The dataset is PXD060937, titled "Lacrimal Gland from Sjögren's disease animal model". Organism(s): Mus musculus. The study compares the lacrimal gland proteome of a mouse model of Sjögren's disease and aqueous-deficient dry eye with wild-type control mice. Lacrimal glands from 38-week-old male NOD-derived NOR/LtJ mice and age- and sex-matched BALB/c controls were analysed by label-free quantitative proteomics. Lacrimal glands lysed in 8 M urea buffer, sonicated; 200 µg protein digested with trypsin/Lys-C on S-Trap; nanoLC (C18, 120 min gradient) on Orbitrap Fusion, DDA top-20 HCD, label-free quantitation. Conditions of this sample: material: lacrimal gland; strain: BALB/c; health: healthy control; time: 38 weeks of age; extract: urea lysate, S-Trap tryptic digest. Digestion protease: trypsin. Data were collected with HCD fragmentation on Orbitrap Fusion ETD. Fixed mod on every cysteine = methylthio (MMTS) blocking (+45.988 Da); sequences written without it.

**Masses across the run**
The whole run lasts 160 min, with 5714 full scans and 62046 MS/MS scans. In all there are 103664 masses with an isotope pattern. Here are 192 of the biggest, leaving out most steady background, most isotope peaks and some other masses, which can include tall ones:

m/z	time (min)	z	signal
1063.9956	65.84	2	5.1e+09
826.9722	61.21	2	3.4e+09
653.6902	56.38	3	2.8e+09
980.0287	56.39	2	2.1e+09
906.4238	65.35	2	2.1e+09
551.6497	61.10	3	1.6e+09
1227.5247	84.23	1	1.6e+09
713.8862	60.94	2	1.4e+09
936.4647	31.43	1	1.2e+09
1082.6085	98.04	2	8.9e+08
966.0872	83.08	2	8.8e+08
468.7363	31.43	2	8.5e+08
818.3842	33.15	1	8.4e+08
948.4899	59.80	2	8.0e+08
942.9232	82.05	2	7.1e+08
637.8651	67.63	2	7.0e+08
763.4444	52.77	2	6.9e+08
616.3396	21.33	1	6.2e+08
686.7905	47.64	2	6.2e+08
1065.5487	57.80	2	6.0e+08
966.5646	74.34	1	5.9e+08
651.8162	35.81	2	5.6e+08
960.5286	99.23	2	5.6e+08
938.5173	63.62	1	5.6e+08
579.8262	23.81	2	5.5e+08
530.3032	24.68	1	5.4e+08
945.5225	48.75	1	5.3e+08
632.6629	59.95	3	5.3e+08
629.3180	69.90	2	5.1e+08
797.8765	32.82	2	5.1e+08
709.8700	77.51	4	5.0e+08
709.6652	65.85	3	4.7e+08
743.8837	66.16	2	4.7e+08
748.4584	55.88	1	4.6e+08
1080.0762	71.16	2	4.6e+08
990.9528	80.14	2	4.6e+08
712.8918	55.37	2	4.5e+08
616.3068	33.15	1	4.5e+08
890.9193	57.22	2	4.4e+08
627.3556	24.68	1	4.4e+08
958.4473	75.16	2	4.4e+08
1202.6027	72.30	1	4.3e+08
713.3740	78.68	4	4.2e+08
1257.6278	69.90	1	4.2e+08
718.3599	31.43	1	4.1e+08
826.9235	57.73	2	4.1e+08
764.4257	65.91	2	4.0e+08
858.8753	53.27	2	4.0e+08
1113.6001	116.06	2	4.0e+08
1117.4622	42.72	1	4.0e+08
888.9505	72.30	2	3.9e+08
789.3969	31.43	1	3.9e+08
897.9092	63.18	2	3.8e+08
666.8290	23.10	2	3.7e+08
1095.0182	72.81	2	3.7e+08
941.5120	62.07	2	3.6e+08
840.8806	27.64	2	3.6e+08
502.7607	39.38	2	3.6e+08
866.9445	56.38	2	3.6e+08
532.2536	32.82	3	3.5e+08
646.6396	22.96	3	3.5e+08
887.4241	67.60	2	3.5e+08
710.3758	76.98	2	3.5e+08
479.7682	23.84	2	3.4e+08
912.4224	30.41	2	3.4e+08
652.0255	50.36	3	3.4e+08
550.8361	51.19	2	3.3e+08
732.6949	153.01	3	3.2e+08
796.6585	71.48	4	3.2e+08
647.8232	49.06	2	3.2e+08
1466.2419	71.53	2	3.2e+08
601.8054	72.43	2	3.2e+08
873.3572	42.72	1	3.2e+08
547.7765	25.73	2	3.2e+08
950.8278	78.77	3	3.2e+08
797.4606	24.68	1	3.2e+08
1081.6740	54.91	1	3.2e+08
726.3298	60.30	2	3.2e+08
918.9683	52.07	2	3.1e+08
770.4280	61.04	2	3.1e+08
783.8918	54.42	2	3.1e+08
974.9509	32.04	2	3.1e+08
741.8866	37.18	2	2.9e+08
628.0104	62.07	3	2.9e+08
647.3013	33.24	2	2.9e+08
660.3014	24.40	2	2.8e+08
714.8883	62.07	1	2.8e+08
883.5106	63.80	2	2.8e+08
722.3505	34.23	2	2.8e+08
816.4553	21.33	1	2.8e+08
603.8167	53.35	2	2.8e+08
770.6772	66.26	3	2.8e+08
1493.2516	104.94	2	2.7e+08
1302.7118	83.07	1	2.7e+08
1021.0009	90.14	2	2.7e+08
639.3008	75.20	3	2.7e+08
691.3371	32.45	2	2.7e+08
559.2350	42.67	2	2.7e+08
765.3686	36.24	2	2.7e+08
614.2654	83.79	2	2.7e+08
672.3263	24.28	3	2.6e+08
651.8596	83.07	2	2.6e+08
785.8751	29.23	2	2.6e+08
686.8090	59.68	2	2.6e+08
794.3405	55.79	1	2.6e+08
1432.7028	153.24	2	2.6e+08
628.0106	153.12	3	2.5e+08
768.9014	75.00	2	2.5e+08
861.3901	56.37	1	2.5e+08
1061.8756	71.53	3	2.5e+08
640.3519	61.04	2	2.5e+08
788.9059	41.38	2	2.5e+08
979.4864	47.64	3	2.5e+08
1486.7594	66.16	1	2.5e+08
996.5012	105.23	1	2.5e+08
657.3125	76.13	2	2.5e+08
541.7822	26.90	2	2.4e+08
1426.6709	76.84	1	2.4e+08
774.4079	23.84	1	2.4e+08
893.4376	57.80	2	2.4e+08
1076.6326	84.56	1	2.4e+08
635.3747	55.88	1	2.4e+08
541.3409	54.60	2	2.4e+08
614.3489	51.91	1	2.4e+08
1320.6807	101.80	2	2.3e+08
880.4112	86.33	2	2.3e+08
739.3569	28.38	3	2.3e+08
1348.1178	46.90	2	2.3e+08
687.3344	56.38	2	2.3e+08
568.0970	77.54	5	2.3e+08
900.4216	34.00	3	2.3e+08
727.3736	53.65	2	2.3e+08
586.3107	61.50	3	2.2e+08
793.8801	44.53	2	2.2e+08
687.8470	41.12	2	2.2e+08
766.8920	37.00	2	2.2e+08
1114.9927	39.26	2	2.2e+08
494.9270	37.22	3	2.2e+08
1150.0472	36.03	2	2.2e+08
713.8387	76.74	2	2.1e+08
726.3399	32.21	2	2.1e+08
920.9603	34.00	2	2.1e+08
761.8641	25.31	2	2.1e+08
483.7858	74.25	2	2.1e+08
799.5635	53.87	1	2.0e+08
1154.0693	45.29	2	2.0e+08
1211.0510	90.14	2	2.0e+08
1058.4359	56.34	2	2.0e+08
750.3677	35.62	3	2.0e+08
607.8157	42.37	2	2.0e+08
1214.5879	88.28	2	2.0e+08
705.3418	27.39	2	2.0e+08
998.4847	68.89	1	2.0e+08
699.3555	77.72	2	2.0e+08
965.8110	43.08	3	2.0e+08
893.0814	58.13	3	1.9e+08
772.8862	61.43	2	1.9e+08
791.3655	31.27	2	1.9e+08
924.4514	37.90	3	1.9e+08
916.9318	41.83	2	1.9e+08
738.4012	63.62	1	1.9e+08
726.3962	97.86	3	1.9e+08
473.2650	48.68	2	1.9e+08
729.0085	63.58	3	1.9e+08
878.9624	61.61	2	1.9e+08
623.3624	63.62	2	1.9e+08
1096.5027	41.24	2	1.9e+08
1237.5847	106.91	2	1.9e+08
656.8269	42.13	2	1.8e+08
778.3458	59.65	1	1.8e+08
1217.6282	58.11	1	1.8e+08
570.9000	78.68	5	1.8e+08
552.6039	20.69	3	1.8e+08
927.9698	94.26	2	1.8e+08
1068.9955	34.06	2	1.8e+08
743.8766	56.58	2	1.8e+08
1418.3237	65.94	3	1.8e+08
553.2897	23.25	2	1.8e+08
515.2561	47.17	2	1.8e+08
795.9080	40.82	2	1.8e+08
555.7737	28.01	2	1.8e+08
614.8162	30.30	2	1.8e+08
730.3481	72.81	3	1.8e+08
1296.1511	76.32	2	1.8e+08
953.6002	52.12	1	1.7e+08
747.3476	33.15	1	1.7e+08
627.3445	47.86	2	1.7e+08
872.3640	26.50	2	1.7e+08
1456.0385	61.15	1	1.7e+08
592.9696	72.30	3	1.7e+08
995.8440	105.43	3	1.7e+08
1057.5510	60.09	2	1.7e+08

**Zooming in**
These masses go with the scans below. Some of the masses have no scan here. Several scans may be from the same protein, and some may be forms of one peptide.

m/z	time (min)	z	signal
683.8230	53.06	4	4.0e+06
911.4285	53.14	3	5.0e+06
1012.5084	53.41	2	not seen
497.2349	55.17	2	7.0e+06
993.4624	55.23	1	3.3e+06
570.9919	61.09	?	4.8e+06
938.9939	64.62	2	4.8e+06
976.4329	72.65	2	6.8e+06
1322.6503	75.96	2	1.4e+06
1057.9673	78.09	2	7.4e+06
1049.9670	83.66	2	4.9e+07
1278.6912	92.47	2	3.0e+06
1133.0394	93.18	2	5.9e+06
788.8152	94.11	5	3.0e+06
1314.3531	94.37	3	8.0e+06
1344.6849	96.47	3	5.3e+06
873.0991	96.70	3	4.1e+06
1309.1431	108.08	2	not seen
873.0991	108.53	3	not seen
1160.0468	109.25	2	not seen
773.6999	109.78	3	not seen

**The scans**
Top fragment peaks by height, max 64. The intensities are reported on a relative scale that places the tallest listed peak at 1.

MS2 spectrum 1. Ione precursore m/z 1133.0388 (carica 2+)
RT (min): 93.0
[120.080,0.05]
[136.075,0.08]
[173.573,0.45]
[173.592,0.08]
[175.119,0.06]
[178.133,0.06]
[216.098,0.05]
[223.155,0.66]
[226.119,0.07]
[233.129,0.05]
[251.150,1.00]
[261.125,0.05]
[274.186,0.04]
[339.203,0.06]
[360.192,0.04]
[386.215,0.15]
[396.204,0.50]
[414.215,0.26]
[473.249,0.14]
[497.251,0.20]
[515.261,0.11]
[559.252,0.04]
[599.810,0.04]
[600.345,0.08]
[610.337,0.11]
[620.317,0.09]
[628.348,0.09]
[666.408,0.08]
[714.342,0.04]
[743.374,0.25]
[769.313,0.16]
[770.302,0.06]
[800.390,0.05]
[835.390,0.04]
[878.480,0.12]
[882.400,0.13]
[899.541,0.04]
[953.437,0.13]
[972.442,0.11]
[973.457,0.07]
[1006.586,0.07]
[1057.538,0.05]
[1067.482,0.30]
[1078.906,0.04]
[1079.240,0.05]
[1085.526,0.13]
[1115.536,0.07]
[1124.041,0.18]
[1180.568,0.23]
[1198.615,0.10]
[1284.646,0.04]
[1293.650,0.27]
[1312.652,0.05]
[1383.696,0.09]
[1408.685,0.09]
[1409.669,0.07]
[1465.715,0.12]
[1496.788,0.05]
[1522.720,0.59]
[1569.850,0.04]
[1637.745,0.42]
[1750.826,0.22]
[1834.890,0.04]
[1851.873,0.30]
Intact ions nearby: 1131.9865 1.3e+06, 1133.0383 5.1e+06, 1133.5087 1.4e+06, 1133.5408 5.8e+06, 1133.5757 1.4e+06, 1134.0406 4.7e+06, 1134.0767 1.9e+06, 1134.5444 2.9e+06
Ion assignments:
y1+ +R: 175.119
y3+ +PN: 386.215
y4+ +S: 473.249
y5+ +F: 620.317
y6+ +C: 769.313
y7+ +L: 882.400
y8+ +A: 953.437
y9+ +N: 1067.482
y10+ +I: 1180.568
y11+ +I: 1293.650
y12+ +D: 1408.685
y14+ +GG: 1522.720
y15+ +D: 1637.745
y16+ +L: 1750.826
y17+ +T: 1851.873
b2+ +HL: 251.150
b3+ +Y: 414.215
b4+ +T: 515.261
b5+ +L: 628.348
b6+ +D: 743.374
b7+ +G: 800.390
b9+ +GD: 972.442
b10+ +I: 1085.526
b11+ +I: 1198.615
b11++: 599.810
b12+ +N: 1312.652
b13+ +A: 1383.696
b14+ +L: 1496.788
b3-H2O+: 396.204
b4-H2O+: 497.251
b5-H2O+: 610.337
a2+: 223.155
a10+: 1057.538
parent-H2O++: 1124.041
imm. F: 120.080
imm. Y: 136.075
Putative peptide: HLYTLDGGDIINALCFSPNR (secure, 99%)
Protein: Small ribosomal subunit protein RACK1 (Rack1, P68040)

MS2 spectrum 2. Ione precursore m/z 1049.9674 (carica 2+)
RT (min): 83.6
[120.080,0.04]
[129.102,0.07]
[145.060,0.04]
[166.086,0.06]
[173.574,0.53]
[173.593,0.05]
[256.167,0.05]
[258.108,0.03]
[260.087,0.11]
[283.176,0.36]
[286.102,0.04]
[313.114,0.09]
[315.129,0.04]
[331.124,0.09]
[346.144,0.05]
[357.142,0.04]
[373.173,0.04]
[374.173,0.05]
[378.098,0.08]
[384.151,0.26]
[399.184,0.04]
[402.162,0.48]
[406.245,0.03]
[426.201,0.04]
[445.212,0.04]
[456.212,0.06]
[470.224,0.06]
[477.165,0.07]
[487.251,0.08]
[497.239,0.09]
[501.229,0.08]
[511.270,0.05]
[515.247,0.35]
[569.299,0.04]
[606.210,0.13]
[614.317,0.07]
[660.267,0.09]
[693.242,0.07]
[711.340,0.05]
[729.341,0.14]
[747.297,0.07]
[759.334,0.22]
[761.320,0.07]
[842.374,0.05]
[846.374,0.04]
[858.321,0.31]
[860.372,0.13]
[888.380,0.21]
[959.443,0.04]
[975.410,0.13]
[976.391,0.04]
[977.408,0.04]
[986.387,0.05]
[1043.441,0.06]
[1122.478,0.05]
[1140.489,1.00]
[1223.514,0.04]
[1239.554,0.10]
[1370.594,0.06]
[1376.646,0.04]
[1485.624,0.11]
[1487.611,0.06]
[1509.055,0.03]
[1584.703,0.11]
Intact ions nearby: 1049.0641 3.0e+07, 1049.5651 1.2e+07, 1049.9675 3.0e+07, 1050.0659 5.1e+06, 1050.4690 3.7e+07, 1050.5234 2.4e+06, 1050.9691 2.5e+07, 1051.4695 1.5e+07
Ion assignments:
y1+ +F: 166.086
y7+: 858.321
y9+ +GK: 1043.441
y10+ +P: 1140.489
y11+ +V: 1239.554
y12+ +M: 1370.594
y13+ +D: 1485.624
y14+ +V: 1584.703
b2+ +SG: 145.060
b3+ +D: 260.087
b4+ +A: 331.124
b5+ +A: 402.162
b6+ +I: 515.247
b7+ +V: 614.317
b8+ +D: 729.341
b9+ +M: 860.372
b10+ +V: 959.443
y10-H2O+: 1122.478
b4-H2O+: 313.114
b5-H2O+: 384.151
b6-H2O+: 497.239
b8-H2O+: 711.340
b9-H2O+: 842.374
a6+: 487.251
internal AAI: 256.167
internal DAA: 258.108
internal PGK: 283.176
internal GDAA: 315.129
internal VDM: 346.144
internal PMC: 378.098
internal VDMV: 445.212
internal PMCV: 477.165
internal PGKPM: 511.270
internal PMCVE: 606.210
internal PGKPMC: 660.267
internal PMCVES: 693.242
imm. F: 120.080
Putative peptide: SGDAAIVDMVPGKPMCVESF (secure, 99%)
Protein: Elongation factor 1-alpha 1 (Eef1a1, P10126)

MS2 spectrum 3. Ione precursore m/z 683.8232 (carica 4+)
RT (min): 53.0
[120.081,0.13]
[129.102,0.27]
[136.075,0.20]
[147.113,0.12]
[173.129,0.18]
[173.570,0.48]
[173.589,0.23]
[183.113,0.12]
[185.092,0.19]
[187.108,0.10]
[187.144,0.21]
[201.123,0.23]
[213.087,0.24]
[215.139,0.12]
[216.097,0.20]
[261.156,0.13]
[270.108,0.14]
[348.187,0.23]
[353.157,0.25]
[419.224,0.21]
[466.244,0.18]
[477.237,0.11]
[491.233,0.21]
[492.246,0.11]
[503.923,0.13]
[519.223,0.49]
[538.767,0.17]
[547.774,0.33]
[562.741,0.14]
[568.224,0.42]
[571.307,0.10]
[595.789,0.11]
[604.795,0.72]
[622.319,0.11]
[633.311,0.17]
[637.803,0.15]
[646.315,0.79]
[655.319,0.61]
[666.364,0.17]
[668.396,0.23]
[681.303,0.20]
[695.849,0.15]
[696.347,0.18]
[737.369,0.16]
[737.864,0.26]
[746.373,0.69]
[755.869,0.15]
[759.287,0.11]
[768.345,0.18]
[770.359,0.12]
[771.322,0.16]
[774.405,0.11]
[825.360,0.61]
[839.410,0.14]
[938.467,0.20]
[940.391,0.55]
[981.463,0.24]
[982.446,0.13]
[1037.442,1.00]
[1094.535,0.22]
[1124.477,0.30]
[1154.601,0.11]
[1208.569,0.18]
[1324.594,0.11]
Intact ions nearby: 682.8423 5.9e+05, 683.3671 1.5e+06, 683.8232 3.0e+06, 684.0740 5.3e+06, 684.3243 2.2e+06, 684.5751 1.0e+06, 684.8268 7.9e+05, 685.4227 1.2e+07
Ion assignments:
y1+ +K: 147.113
y3+ +GG: 261.156
y4+ +S: 348.187
y5+ +A: 419.224
y6+ +C: 568.224
y7+ +L: 681.303
y8+ +S: 768.345
y9+ +G: 825.360
y10+ +D: 940.391
y11+ +P: 1037.442
y11++: 519.223
y12+ +S: 1124.477
y12++: 562.741
y14+ +TV: 1324.594
b2+ +TN: 216.097
b3+ +H: 353.157
b4+ +I: 466.244
b9+: 981.463
b9++: 491.233
b10+ +L: 1094.535
b10++: 547.774
b11+ +N: 1208.569
b11++: 604.795
b12++ +T: 655.319
b14+++ +VT: 503.923
y1-H2O+: 129.102
y2-NH3+: 187.108
b10-H2O++: 538.767
b11-H2O++: 595.789
b12-H2O++: 646.315
b13-H2O++: 695.849
b13-NH3++: 696.347
b14-H2O++: 746.373
b16-H2O++: 839.410
internal TV-CO: 173.129
internal TV-H2O: 183.113
internal SP: 185.092
internal TV: 201.123
internal PD: 213.087
internal PDG: 270.108
internal YLNT: 492.246
imm. Y: 136.075
Putative peptide: TNHIGHTGYLNTVTVSPDGSLCASGGK (secure, 99%)
Protein: Small ribosomal subunit protein RACK1 (Rack1, P68040)

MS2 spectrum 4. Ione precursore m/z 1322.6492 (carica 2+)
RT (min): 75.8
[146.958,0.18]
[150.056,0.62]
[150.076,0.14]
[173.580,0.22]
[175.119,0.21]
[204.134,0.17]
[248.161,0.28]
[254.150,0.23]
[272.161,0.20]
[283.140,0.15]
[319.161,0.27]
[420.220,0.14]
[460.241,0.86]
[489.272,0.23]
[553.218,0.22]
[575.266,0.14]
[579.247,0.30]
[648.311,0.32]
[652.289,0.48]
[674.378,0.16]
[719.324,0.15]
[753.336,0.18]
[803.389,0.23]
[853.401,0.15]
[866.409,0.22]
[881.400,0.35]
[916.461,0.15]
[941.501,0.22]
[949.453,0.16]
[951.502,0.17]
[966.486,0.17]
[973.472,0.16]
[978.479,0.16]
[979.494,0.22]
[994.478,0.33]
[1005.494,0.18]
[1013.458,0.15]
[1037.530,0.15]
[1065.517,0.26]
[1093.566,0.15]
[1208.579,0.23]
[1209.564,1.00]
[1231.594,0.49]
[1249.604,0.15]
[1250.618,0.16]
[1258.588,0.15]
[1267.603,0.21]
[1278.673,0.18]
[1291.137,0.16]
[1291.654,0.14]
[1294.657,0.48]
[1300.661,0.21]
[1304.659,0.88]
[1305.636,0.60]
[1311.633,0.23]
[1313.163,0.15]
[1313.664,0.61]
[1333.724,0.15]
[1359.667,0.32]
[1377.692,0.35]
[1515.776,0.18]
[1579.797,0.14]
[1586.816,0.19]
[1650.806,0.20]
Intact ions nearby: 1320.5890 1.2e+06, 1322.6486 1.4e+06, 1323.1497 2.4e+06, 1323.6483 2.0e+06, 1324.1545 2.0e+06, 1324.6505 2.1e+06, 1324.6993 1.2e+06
Ion assignments:
y1+ +R: 175.119
y4+ +SAS: 420.220
y9+: 1005.494
y12+ +PQF: 1377.692
y14+ +TT: 1579.797
y15+ +A: 1650.806
b5+: 553.218
b6+ +V: 652.289
b7+ +T: 753.336
b8+ +Q: 881.400
b9+ +I: 994.478
b10+ +A: 1065.517
b12+ +TT: 1267.603
y12-H2O+: 1359.667
y15-CH4SO+: 1586.816
y19-H2O++: 1037.530
b12-H2O+: 1249.604
a8+: 853.401
a9+: 966.486
parent-H2O++: 1313.664
internal LSA-H2O: 254.150
internal LSA: 272.161
b12-H2O+ isotope: 1250.618
Putative peptide: GHN(+0.98)GWVTQIATTPQFPDM(+15.99)ILSASR (favoured, 65%) / GHN(+0.98)GWVTQIATTPQFP(+15.99)DMILSASR (outside chance, 15%)
Too few site-determining ions to place the modification firmly.
Protein: Small ribosomal subunit protein RACK1 (Rack1, P68040), if the peptide is right

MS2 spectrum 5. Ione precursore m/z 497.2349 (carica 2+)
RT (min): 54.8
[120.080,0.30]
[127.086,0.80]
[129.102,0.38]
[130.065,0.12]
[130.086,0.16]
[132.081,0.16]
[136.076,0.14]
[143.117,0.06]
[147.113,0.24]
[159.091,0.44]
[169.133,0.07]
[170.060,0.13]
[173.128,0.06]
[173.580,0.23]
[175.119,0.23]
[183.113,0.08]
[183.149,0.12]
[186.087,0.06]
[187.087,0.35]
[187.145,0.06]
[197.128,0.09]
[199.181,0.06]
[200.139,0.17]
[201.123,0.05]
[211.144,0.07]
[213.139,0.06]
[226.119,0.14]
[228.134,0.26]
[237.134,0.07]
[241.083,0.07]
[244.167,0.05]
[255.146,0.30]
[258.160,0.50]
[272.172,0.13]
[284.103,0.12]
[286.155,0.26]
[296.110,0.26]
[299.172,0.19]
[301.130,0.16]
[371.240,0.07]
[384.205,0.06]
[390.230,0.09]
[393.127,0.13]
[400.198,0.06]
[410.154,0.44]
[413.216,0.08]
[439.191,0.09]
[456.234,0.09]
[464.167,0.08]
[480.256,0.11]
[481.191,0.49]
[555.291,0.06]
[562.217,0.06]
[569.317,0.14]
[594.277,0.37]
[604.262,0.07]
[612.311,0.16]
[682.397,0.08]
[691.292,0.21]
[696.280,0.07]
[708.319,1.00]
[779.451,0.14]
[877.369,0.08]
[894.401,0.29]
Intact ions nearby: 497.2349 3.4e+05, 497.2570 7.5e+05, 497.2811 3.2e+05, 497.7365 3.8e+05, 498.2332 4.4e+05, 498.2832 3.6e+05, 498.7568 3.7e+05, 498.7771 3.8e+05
Ion assignments:
y1+ +K: 147.113
y2+ +C: 296.110
y3+ +N: 410.154
y4+ +A: 481.191
y5+ +L: 594.277
y6+ +N: 708.319
y7+ +W: 894.401
b2+ +VW: 286.155
b3+ +N: 400.198
y1-H2O+: 129.102
y1-NH3+: 130.086
y3-NH3+: 393.127
y4-NH3+: 464.167
y6-NH3+: 691.292
y7-NH3+: 877.369
y7-NH3++: 439.191
a2+: 258.160
internal AN: 186.087
internal NL-CO: 200.139
internal NL: 228.134
internal NLA: 299.172
internal WN: 301.130
internal NLAN: 413.216
imm. W: 159.091
Putative peptide: VWNLANCK (secure, 99%)
Protein: Small ribosomal subunit protein RACK1 (Rack1, P68040)

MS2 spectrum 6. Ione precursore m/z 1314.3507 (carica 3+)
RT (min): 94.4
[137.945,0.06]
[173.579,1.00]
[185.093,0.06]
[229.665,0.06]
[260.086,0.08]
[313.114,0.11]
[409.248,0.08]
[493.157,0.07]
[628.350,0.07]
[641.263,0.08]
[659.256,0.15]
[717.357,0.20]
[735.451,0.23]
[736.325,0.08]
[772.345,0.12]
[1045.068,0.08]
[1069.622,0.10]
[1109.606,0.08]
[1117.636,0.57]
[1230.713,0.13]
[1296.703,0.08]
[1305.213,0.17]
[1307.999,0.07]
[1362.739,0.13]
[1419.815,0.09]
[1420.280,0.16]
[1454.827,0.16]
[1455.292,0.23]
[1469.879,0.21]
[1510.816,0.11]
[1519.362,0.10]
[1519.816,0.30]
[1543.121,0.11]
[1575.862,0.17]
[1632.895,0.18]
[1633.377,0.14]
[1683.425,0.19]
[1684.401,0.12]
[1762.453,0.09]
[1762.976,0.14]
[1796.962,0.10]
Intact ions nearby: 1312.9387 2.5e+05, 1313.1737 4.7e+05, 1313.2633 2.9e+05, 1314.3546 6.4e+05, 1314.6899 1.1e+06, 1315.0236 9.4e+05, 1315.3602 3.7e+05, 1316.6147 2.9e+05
Ion assignments: no assignments
Putative peptide: none found

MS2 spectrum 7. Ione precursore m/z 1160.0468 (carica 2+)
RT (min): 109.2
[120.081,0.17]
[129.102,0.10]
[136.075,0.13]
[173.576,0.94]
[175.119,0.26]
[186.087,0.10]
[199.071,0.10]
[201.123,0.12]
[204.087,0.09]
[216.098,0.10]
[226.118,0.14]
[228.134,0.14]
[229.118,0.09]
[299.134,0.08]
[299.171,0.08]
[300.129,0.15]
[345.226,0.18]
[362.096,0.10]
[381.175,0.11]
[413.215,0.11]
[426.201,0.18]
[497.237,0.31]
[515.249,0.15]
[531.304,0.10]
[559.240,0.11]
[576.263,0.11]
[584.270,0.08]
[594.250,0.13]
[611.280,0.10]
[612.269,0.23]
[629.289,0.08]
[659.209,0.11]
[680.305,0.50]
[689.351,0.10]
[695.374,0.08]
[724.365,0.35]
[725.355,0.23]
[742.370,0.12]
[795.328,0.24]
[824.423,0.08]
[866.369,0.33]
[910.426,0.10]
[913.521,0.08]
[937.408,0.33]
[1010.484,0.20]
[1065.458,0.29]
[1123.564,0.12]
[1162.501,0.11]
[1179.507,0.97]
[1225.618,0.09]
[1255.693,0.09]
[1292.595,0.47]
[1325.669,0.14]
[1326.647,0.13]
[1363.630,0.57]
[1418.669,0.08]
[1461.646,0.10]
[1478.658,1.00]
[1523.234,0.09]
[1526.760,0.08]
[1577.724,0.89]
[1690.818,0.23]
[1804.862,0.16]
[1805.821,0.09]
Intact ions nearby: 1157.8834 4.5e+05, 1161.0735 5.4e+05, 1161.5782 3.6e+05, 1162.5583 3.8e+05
Ion assignments:
y1+ +R: 175.119
y3+ +GI: 345.226
y4+ +W: 531.304
y5+ +C: 680.305
y6+ +D: 795.328
y7+ +A: 866.369
y8+ +A: 937.408
y9+ +Q: 1065.458
y10+ +N: 1179.507
y11+ +I: 1292.595
y12+ +A: 1363.630
y13+ +D: 1478.658
y14+ +V: 1577.724
y15+ +I: 1690.818
y16+ +N: 1804.862
b5+: 515.249
b6+ +N: 629.289
b7+ +I: 742.370
y13-NH3+: 1461.646
b2-H2O+: 199.071
b4-H2O+: 426.201
b5-H2O+: 497.237
b6-H2O+: 611.280
b6-NH3+: 612.269
b7-H2O+: 724.365
b7-NH3+: 725.355
b8-NH3+: 824.423
b10-NH3+: 1010.484
b11-NH3+: 1123.564
internal NA: 186.087
internal SL: 201.123
internal LN: 228.134
internal LNA: 299.171
internal NAN: 300.129
internal LNAN: 413.215
Putative peptide: ESLNANIVDAINQAADCWGIR (secure, 99%)
Protein: Stomatin-like protein 2, mitochondrial (Stoml2, Q99JB2)

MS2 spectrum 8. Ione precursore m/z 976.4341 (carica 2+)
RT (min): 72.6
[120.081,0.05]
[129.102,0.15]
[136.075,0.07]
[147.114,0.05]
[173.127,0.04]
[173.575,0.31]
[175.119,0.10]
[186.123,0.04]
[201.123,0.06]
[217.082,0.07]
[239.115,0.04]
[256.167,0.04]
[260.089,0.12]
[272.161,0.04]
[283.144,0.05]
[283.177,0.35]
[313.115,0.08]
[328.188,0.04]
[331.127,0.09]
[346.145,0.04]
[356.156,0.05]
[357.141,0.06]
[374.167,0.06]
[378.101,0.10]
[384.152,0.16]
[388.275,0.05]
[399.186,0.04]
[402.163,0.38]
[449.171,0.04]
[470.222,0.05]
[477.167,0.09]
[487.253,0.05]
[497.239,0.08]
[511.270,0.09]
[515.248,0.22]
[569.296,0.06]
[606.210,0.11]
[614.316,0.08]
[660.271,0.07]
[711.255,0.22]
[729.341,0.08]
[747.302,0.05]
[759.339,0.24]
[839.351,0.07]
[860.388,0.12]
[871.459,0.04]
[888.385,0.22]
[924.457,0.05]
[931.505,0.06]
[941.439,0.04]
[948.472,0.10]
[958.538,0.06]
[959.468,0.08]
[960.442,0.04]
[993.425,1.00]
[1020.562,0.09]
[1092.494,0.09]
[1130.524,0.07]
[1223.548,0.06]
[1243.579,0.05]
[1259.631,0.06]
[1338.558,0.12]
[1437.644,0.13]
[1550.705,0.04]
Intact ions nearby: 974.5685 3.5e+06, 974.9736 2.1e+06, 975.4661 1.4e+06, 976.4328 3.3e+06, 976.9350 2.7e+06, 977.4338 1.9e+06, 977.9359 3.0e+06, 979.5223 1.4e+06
Against scan 2, the neutral mass is about 147.07 Da lighter. Shared peaks include scan 2's b3+, b4+, b5+, b6+, b7+, b8+ and b9+. Shifted by that mass: scan 2's y7+ to 711.255 (y6+ here), y10+ to 993.425 (y9+ here), y11+ to 1092.494 (y10+ here), y12+ to 1223.548 (y11+ here), y13+ to 1338.558 (y12+ here).
Ion assignments:
y6+: 711.255
y7+ +K: 839.351
y9+ +PG: 993.425
y10+ +V: 1092.494
y11+ +M: 1223.548
y12+ +D: 1338.558
y13+ +V: 1437.644
y14+ +I: 1550.705
b3+ +SGD: 260.089
b4+ +A: 331.127
b5+ +A: 402.163
b6+ +I: 515.248
b7+ +V: 614.316
b8+ +D: 729.341
b9+ +M: 860.388
y2-H2O+: 217.082
b4-H2O+: 313.115
b5-H2O+: 384.152
b6-H2O+: 497.239
b10-H2O+: 941.439
a5+: 374.167
a6+: 487.253
internal GK: 186.123
internal AAI: 256.167
internal PGK: 283.177
internal IVD: 328.188
internal VDM: 346.145
internal PMC: 378.101
internal PMCV: 477.167
internal PGKPM: 511.270
internal PMCVE: 606.210
internal PGKPMC: 660.271
Putative peptide: SGDAAIVDMVPGKPMCVES (secure, 99%)
Protein: Elongation factor 1-alpha 1 (Eef1a1, P10126)

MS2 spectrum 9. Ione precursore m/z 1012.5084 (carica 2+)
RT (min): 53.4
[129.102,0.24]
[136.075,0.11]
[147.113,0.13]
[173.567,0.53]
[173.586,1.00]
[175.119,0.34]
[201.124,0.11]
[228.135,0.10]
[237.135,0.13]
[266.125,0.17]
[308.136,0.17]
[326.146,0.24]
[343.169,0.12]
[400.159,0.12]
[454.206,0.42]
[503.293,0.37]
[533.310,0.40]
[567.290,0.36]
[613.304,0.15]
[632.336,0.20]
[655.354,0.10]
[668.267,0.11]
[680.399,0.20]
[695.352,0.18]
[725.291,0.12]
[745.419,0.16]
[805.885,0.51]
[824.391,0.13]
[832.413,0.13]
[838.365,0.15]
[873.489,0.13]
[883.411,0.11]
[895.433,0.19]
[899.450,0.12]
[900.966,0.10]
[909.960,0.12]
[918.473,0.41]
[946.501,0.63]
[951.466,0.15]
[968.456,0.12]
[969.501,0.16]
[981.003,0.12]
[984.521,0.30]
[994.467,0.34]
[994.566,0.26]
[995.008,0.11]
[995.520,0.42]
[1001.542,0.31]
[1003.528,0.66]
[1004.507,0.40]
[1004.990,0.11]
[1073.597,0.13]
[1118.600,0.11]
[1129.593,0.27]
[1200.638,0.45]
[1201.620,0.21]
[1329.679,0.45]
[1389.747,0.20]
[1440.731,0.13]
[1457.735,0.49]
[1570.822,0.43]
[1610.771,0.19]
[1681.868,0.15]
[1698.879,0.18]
Ion assignments:
y1+ +R: 175.119
y4+ +SLQ: 503.293
y5+ +E: 632.336
y6+ +L: 745.419
y7+ +Q: 873.489
y8+ +Q: 1001.542
y9+ +Q: 1129.593
y10+ +A: 1200.638
y11+ +E: 1329.679
y12+ +Q: 1457.735
y13+ +L: 1570.822
y14+ +Q: 1698.879
y15++ +H: 918.473
b3+ +TSH: 326.146
b4+ +Q: 454.206
b5+ +L: 567.290
b6+ +Q: 695.352
b7+ +E: 824.391
b8+ +A: 895.433
y8-NH3+: 984.521
y14-NH3+: 1681.868
y15-NH3++: 909.960
b3-H2O+: 308.136
internal SL: 201.124
internal HQ: 266.125
Putative peptide: TSHQLQEAQQQLESLQR (secure, 99%)
Protein: EF-hand calcium-binding domain-containing protein 4B (Cracr2a, Q3UP38)

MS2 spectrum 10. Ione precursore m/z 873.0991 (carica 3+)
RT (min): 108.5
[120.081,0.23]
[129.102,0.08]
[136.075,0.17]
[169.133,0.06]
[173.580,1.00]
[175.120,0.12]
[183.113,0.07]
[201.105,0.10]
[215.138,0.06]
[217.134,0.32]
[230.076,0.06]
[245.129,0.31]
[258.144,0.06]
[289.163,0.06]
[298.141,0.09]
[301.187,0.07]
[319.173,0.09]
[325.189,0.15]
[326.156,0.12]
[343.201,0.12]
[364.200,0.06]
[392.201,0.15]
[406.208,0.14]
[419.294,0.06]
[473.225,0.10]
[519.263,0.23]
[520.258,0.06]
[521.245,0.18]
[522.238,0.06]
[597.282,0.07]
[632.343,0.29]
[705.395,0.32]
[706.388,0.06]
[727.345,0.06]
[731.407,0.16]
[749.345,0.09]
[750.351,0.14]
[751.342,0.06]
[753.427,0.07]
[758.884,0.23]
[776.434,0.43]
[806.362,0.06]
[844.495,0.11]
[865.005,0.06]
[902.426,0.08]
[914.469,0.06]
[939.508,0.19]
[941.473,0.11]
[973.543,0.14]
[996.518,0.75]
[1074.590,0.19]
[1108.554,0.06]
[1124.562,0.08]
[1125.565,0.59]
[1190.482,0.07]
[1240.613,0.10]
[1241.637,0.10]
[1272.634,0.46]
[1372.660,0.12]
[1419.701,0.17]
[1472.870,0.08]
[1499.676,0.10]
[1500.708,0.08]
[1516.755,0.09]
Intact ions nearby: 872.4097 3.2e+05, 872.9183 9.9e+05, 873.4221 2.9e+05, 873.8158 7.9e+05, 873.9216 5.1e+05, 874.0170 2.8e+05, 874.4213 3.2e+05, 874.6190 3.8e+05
Ion assignments:
y1+ +R: 175.120
y2+ +N: 289.163
y4+ +TE: 519.263
y5+ +L: 632.343
y6+ +V: 731.407
y7+ +L: 844.495
y8+ +E: 973.543
y9+ +T: 1074.590
b2+ +LT: 215.138
b3+ +Q: 343.201
b7+: 753.427
b3-H2O+: 325.189
Putative peptide: LTQLPEAIGDCENLTELVLTENR (probable, 90%)
Protein: Leucine-rich repeat-containing protein 1 (Lrrc1, Q80VQ1)

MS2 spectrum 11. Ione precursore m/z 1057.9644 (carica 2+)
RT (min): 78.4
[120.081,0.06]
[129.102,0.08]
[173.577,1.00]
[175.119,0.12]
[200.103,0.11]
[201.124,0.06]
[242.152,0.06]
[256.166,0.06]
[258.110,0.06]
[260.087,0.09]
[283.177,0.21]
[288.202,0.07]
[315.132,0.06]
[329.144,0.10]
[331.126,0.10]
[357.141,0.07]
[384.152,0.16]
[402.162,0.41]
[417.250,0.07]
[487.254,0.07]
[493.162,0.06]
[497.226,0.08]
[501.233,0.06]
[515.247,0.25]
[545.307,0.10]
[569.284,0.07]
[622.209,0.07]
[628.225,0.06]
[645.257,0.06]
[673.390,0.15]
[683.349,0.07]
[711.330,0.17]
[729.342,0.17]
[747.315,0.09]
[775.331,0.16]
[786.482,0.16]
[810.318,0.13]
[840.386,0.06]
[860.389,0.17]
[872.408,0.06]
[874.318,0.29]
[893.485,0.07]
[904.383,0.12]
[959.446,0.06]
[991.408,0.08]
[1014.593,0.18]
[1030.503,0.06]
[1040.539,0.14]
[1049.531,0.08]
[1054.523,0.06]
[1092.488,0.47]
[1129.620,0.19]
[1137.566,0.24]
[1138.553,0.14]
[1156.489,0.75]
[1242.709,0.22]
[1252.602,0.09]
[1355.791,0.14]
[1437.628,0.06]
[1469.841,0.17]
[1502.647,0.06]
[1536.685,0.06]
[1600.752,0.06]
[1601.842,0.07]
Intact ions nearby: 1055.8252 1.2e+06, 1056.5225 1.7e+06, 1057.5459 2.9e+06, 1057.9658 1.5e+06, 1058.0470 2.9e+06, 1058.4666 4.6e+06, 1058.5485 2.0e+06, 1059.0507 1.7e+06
Ion assignments:
y7+: 874.318
y10+ +PGK: 1156.489
b3+ +SGD: 260.087
b4+ +A: 331.126
b5+ +A: 402.162
b6+ +I: 515.247
b8+ +VD: 729.342
b9+ +M: 860.389
b10+ +V: 959.446
y7-CH4SO+: 810.318
y10-CH4SO+: 1092.488
y13-CH4SO+: 1437.628
y14-CH4SO+: 1536.685
b5-H2O+: 384.152
b8-H2O+: 711.330
a6+: 487.254
internal AAI: 256.166
internal DAA: 258.110
internal PGK: 283.177
internal GDAA: 315.132
internal PM(+15.99)CV: 493.162
internal PM(+15.99)CVE: 622.209
imm. F: 120.081
Putative peptide: SGDAAIVDMVPGKPM(+15.99)CVESF (uncertain, 45%) / SGDAAIVDMVPGKP(+15.99)MCVESF (outside chance, 25%) / SGDAAIVDMVP(+15.99)GKPMCVESF (outside chance, 15%)
Too few site-determining ions to place the modification firmly.
Protein: Elongation factor 1-alpha 1 (Eef1a1, P10126)

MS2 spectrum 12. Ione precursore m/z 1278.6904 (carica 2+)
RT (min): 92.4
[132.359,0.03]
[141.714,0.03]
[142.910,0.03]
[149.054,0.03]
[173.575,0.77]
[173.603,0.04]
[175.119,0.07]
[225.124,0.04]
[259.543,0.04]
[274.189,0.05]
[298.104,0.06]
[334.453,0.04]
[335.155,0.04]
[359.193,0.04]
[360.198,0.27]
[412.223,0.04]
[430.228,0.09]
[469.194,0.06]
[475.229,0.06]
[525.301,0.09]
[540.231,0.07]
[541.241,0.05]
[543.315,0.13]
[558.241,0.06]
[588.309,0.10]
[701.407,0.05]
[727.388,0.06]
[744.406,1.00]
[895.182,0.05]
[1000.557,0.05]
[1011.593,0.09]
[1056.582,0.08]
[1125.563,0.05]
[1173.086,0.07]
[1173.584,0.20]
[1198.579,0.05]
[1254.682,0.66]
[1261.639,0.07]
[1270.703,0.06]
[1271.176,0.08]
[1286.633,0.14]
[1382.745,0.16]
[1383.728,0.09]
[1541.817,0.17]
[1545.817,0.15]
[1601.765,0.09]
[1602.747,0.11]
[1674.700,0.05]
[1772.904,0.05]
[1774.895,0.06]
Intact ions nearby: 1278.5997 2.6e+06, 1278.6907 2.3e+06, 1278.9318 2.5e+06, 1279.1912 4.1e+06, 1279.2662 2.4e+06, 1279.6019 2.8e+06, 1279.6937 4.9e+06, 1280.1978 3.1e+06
Ion assignments:
y1+ +R: 175.119
y3+ +GQ: 360.198
y4+ +D: 475.229
y5+ +L: 588.309
y6+ +L: 701.407
y10+: 1056.582
y12+ +PT: 1254.682
y13+ +Q: 1382.745
y14+ +Y: 1545.817
y16+ +NL: 1772.904
b4+: 359.193
b5+ +A: 430.228
b6+ +L: 543.315
b10+: 1011.593
b5-H2O+: 412.223
b6-H2O+: 525.301
Putative peptide: STVAALLQNLYQPTGGQLLLDGQR (secure, 99%)
Protein: Antigen peptide transporter 1 (Tap1, Q3U543)

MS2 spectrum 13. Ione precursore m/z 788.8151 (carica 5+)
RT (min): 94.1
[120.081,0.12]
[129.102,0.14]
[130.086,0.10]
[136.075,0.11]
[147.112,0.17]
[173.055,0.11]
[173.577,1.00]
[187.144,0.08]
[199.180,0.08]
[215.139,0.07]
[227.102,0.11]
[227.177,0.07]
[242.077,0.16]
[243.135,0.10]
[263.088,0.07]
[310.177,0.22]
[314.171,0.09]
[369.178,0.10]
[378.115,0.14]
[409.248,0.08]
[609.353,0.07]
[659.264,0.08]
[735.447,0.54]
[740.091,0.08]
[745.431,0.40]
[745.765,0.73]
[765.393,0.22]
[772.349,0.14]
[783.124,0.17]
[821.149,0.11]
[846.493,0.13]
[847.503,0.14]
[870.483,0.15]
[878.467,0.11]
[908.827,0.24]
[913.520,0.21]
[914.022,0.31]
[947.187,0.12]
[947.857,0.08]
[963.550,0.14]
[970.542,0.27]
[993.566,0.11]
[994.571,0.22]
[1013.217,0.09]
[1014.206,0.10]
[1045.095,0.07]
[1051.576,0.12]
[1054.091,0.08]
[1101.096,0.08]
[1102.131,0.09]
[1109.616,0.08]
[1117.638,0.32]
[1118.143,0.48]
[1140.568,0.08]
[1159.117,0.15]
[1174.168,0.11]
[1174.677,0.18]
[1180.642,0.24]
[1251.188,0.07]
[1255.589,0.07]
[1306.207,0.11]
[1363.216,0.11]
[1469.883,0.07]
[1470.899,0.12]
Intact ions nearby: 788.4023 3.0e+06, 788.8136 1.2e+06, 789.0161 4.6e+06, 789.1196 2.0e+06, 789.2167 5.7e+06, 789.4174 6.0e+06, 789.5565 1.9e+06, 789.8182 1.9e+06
Ion assignments:
y1+ +K: 147.112
y2+ +Y: 310.177
y3+ +V: 409.248
y12+: 1469.883
y12++: 735.447
y19++: 1117.638
y19+++: 745.431
y20++ +L: 1174.168
y20+++: 783.124
y22+++ +CI: 870.483
y23+++ +D: 908.827
y26+++ +EAL: 1013.217
b2+ +DG: 173.055
y1-H2O+: 129.102
y1-NH3+: 130.086
b3-H2O+: 242.077
b8-H2O+: 659.264
b9-H2O+: 772.349
internal LEA: 314.171
internal LDC: 378.115
imm. Y: 136.075
y19+++ isotope: 745.765
y19++ isotope: 1118.143
y20++ isotope: 1174.677
y12+ isotope: 1470.899
Putative peptide: DGSASGTTLLEALDCILPPTRPTDKPLRLPLQDVYK (probable, 90%)
Protein: Elongation factor 1-alpha 1 (Eef1a1, P10126)

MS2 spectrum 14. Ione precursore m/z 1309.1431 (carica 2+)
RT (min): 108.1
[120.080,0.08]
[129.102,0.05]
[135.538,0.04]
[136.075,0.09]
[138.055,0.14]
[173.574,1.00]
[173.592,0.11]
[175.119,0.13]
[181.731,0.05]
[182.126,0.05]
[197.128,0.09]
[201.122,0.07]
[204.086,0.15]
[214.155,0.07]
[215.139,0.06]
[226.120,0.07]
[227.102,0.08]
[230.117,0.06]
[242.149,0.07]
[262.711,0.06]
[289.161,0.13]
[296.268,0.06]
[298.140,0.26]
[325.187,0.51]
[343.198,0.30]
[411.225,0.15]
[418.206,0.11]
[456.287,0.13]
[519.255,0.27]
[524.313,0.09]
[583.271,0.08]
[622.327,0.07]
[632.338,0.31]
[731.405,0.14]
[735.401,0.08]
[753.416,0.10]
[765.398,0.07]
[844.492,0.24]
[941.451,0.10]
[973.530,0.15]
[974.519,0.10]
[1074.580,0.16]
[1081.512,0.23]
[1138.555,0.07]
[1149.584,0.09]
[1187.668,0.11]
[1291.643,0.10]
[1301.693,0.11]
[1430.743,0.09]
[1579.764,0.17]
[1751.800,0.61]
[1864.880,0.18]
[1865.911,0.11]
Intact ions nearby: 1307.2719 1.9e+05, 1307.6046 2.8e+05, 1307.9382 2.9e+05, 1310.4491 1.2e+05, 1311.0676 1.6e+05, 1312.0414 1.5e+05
Same neutral mass as scan 10, in a different charge state and at about the same time. The peaks in common include scan 10's y1+, y2+, y4+, y5+, y6+, y7+, y8+ and y9+.
Ion assignments:
y1+ +R: 175.119
y2+ +N: 289.161
y3+ +E: 418.206
y4+ +T: 519.255
y5+ +L: 632.338
y6+ +V: 731.405
y7+ +L: 844.492
y8+ +E: 973.530
y9+ +T: 1074.580
y10+ +L: 1187.668
y11+ +N: 1301.693
y12+ +E: 1430.743
y13+ +C: 1579.764
y15+ +GD: 1751.800
y16+ +I: 1864.880
y19++ +PEA: 1081.512
b2+ +LT: 215.139
b3+ +Q: 343.198
b4+ +L: 456.287
b7+ +PEA: 753.416
b2-H2O+: 197.128
b3-H2O+: 325.187
b7-H2O+: 735.401
internal QL-CO: 214.155
internal PE: 227.102
internal QL: 242.149
internal PEA: 298.140
internal LPEA: 411.225
internal PEAIGD: 583.271
Putative peptide: LTQLPEAIGDCENLTELVLTENR (secure, 99%)
Protein: Leucine-rich repeat-containing protein 1 (Lrrc1, Q80VQ1)

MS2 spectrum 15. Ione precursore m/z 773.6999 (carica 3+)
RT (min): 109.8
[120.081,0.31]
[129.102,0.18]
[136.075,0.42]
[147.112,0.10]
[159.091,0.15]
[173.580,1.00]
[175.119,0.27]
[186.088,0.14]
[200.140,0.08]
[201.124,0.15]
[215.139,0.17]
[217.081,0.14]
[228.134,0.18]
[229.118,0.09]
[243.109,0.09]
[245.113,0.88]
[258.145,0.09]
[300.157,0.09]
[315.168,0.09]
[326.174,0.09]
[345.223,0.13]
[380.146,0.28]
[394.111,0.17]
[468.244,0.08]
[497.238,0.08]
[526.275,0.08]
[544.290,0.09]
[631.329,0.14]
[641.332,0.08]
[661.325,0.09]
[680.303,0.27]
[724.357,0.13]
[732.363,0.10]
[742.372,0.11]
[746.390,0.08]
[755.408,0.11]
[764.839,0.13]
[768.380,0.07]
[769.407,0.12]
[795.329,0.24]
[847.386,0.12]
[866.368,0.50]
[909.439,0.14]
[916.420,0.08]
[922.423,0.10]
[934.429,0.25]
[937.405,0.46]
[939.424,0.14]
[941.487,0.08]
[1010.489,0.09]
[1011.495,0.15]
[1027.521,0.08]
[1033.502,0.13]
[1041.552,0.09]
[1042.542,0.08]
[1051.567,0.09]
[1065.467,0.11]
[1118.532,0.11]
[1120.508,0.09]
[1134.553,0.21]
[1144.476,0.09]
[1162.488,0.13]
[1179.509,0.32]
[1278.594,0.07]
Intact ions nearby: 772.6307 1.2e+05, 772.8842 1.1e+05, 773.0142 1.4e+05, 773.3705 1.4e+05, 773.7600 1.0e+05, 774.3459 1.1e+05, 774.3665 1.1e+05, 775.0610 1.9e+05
Same neutral mass as scan 7, in a different charge state. Recurring here: that scan's y1+, y3+, y5+, y6+, y7+, y8+, y9+ and y10+.
Ion assignments:
y1+ +R: 175.119
y3+ +GI: 345.223
y5+ +CW: 680.303
y6+ +D: 795.329
y7+ +A: 866.368
y8+ +A: 937.405
y9+ +Q: 1065.467
y10+ +N: 1179.509
b2+ +ES: 217.081
b7+: 742.372
b10+ +VDA: 1027.521
y10-NH3+: 1162.488
b5-H2O+: 497.238
b7-H2O+: 724.357
b10-NH3+: 1010.489
internal DAI: 300.157
internal SLN: 315.168
imm. W: 159.091
Putative peptide: ESLNANIVDAINQAADCWGIR (secure, 99%)
Protein: Stomatin-like protein 2, mitochondrial (Stoml2, Q99JB2)

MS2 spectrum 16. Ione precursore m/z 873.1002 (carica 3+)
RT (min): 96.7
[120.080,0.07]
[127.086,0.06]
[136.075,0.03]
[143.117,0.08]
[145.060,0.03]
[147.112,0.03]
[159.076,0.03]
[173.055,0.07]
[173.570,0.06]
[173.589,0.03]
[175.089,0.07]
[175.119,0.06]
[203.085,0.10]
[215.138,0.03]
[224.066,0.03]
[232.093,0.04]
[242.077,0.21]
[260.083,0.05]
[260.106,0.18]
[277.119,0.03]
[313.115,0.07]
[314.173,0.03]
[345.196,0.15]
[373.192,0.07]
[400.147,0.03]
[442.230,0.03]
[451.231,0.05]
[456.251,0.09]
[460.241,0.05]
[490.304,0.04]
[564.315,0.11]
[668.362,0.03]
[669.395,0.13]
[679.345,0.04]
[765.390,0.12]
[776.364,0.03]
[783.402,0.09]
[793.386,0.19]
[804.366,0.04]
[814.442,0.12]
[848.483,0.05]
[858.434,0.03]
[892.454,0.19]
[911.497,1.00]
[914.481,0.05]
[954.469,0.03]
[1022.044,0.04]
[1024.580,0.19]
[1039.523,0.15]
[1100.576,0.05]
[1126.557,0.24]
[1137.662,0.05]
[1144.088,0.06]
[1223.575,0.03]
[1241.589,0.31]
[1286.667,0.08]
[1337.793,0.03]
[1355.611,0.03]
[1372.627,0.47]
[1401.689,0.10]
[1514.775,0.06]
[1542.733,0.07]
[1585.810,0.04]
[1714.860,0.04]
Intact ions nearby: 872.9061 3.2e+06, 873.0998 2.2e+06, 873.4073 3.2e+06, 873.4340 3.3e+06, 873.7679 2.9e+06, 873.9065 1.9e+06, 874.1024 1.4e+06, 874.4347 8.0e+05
Compared with scan 13, the neutral mass is about 1322.76 Da lighter. Shared peaks include that scan's b2+ and y1+. Moved by the same mass, divided by the ion's charge: that scan's y19++ to 456.251 (y8++ here).
Ion assignments:
y1+ +K: 147.112
y4+ +PTD: 460.241
y7+ +PTR: 814.442
y8+ +P: 911.497
y8++: 456.251
y9+ +L: 1024.580
y10+ +I: 1137.662
y11+ +C: 1286.667
y12+ +D: 1401.689
y13+ +L: 1514.775
y14+ +A: 1585.810
y15+ +E: 1714.860
y16++ +L: 914.481
y20++: 1100.576
y21++ +S: 1144.088
b2+ +DG: 173.055
y4-H2O+: 442.230
b3-H2O+: 242.077
b4-H2O+: 313.115
b5-H2O+: 400.147
a2+: 145.060
a3+: 232.093
internal SA: 159.076
internal TL: 215.138
internal LEA: 314.173
Putative peptide: DGSASGTTLLEALDCILPPTRPTDK (secure, 99%)
Protein: Elongation factor 1-alpha 1 (Eef1a1, P10126)

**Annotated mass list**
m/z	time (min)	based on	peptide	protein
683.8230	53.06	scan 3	TNHIGHTGYLNTVTVSPDGSLCASGGK	Rack1
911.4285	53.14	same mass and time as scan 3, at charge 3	TNHIGHTGYLNTVTVSPDGSLCASGGK	Rack1
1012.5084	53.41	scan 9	TSHQLQEAQQQLESLQR	Cracr2a
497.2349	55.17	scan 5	VWNLANCK	Rack1
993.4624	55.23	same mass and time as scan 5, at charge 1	VWNLANCK	Rack1
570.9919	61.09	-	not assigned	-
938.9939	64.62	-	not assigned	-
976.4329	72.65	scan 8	SGDAAIVDMVPGKPMCVES	Eef1a1
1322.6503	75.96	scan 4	GHN(+0.98)GWVTQIATTPQFPDM(+15.99)ILSASR (uncertain)	Rack1, if the peptide is right
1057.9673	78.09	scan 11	SGDAAIVDMVPGKPM(+15.99)CVESF (site uncertain)	Eef1a1
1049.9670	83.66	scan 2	SGDAAIVDMVPGKPMCVESF	Eef1a1
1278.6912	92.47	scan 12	STVAALLQNLYQPTGGQLLLDGQR	Tap1
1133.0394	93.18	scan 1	HLYTLDGGDIINALCFSPNR	Rack1
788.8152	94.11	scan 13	DGSASGTTLLEALDCILPPTRPTDKPLRLPLQDVYK	Eef1a1
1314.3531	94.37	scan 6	not assigned	-
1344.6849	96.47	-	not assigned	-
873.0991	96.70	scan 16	DGSASGTTLLEALDCILPPTRPTDK	Eef1a1
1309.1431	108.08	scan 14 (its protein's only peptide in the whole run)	LTQLPEAIGDCENLTELVLTENR	Lrrc1 (rests on one peptide)
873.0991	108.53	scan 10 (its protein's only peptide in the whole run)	LTQLPEAIGDCENLTELVLTENR	Lrrc1 (rests on one peptide)
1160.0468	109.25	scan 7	ESLNANIVDAINQAADCWGIR	Stoml2
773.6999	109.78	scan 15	ESLNANIVDAINQAADCWGIR	Stoml2

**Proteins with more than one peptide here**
- Scans 1, 3 and 5: 3 peptides of Small ribosomal subunit protein RACK1 (Rack1, P68040). These scans cover residues 176-183, 186-212 and 226-245 of its 317 residues. Scan 4 may belong here too.
- Scans 2, 8, 11, 13 and 16: 4 peptides of Elongation factor 1-alpha 1 (Eef1a1, P10126). These scans cover residues 220-255 and 396-415 of its 462 residues.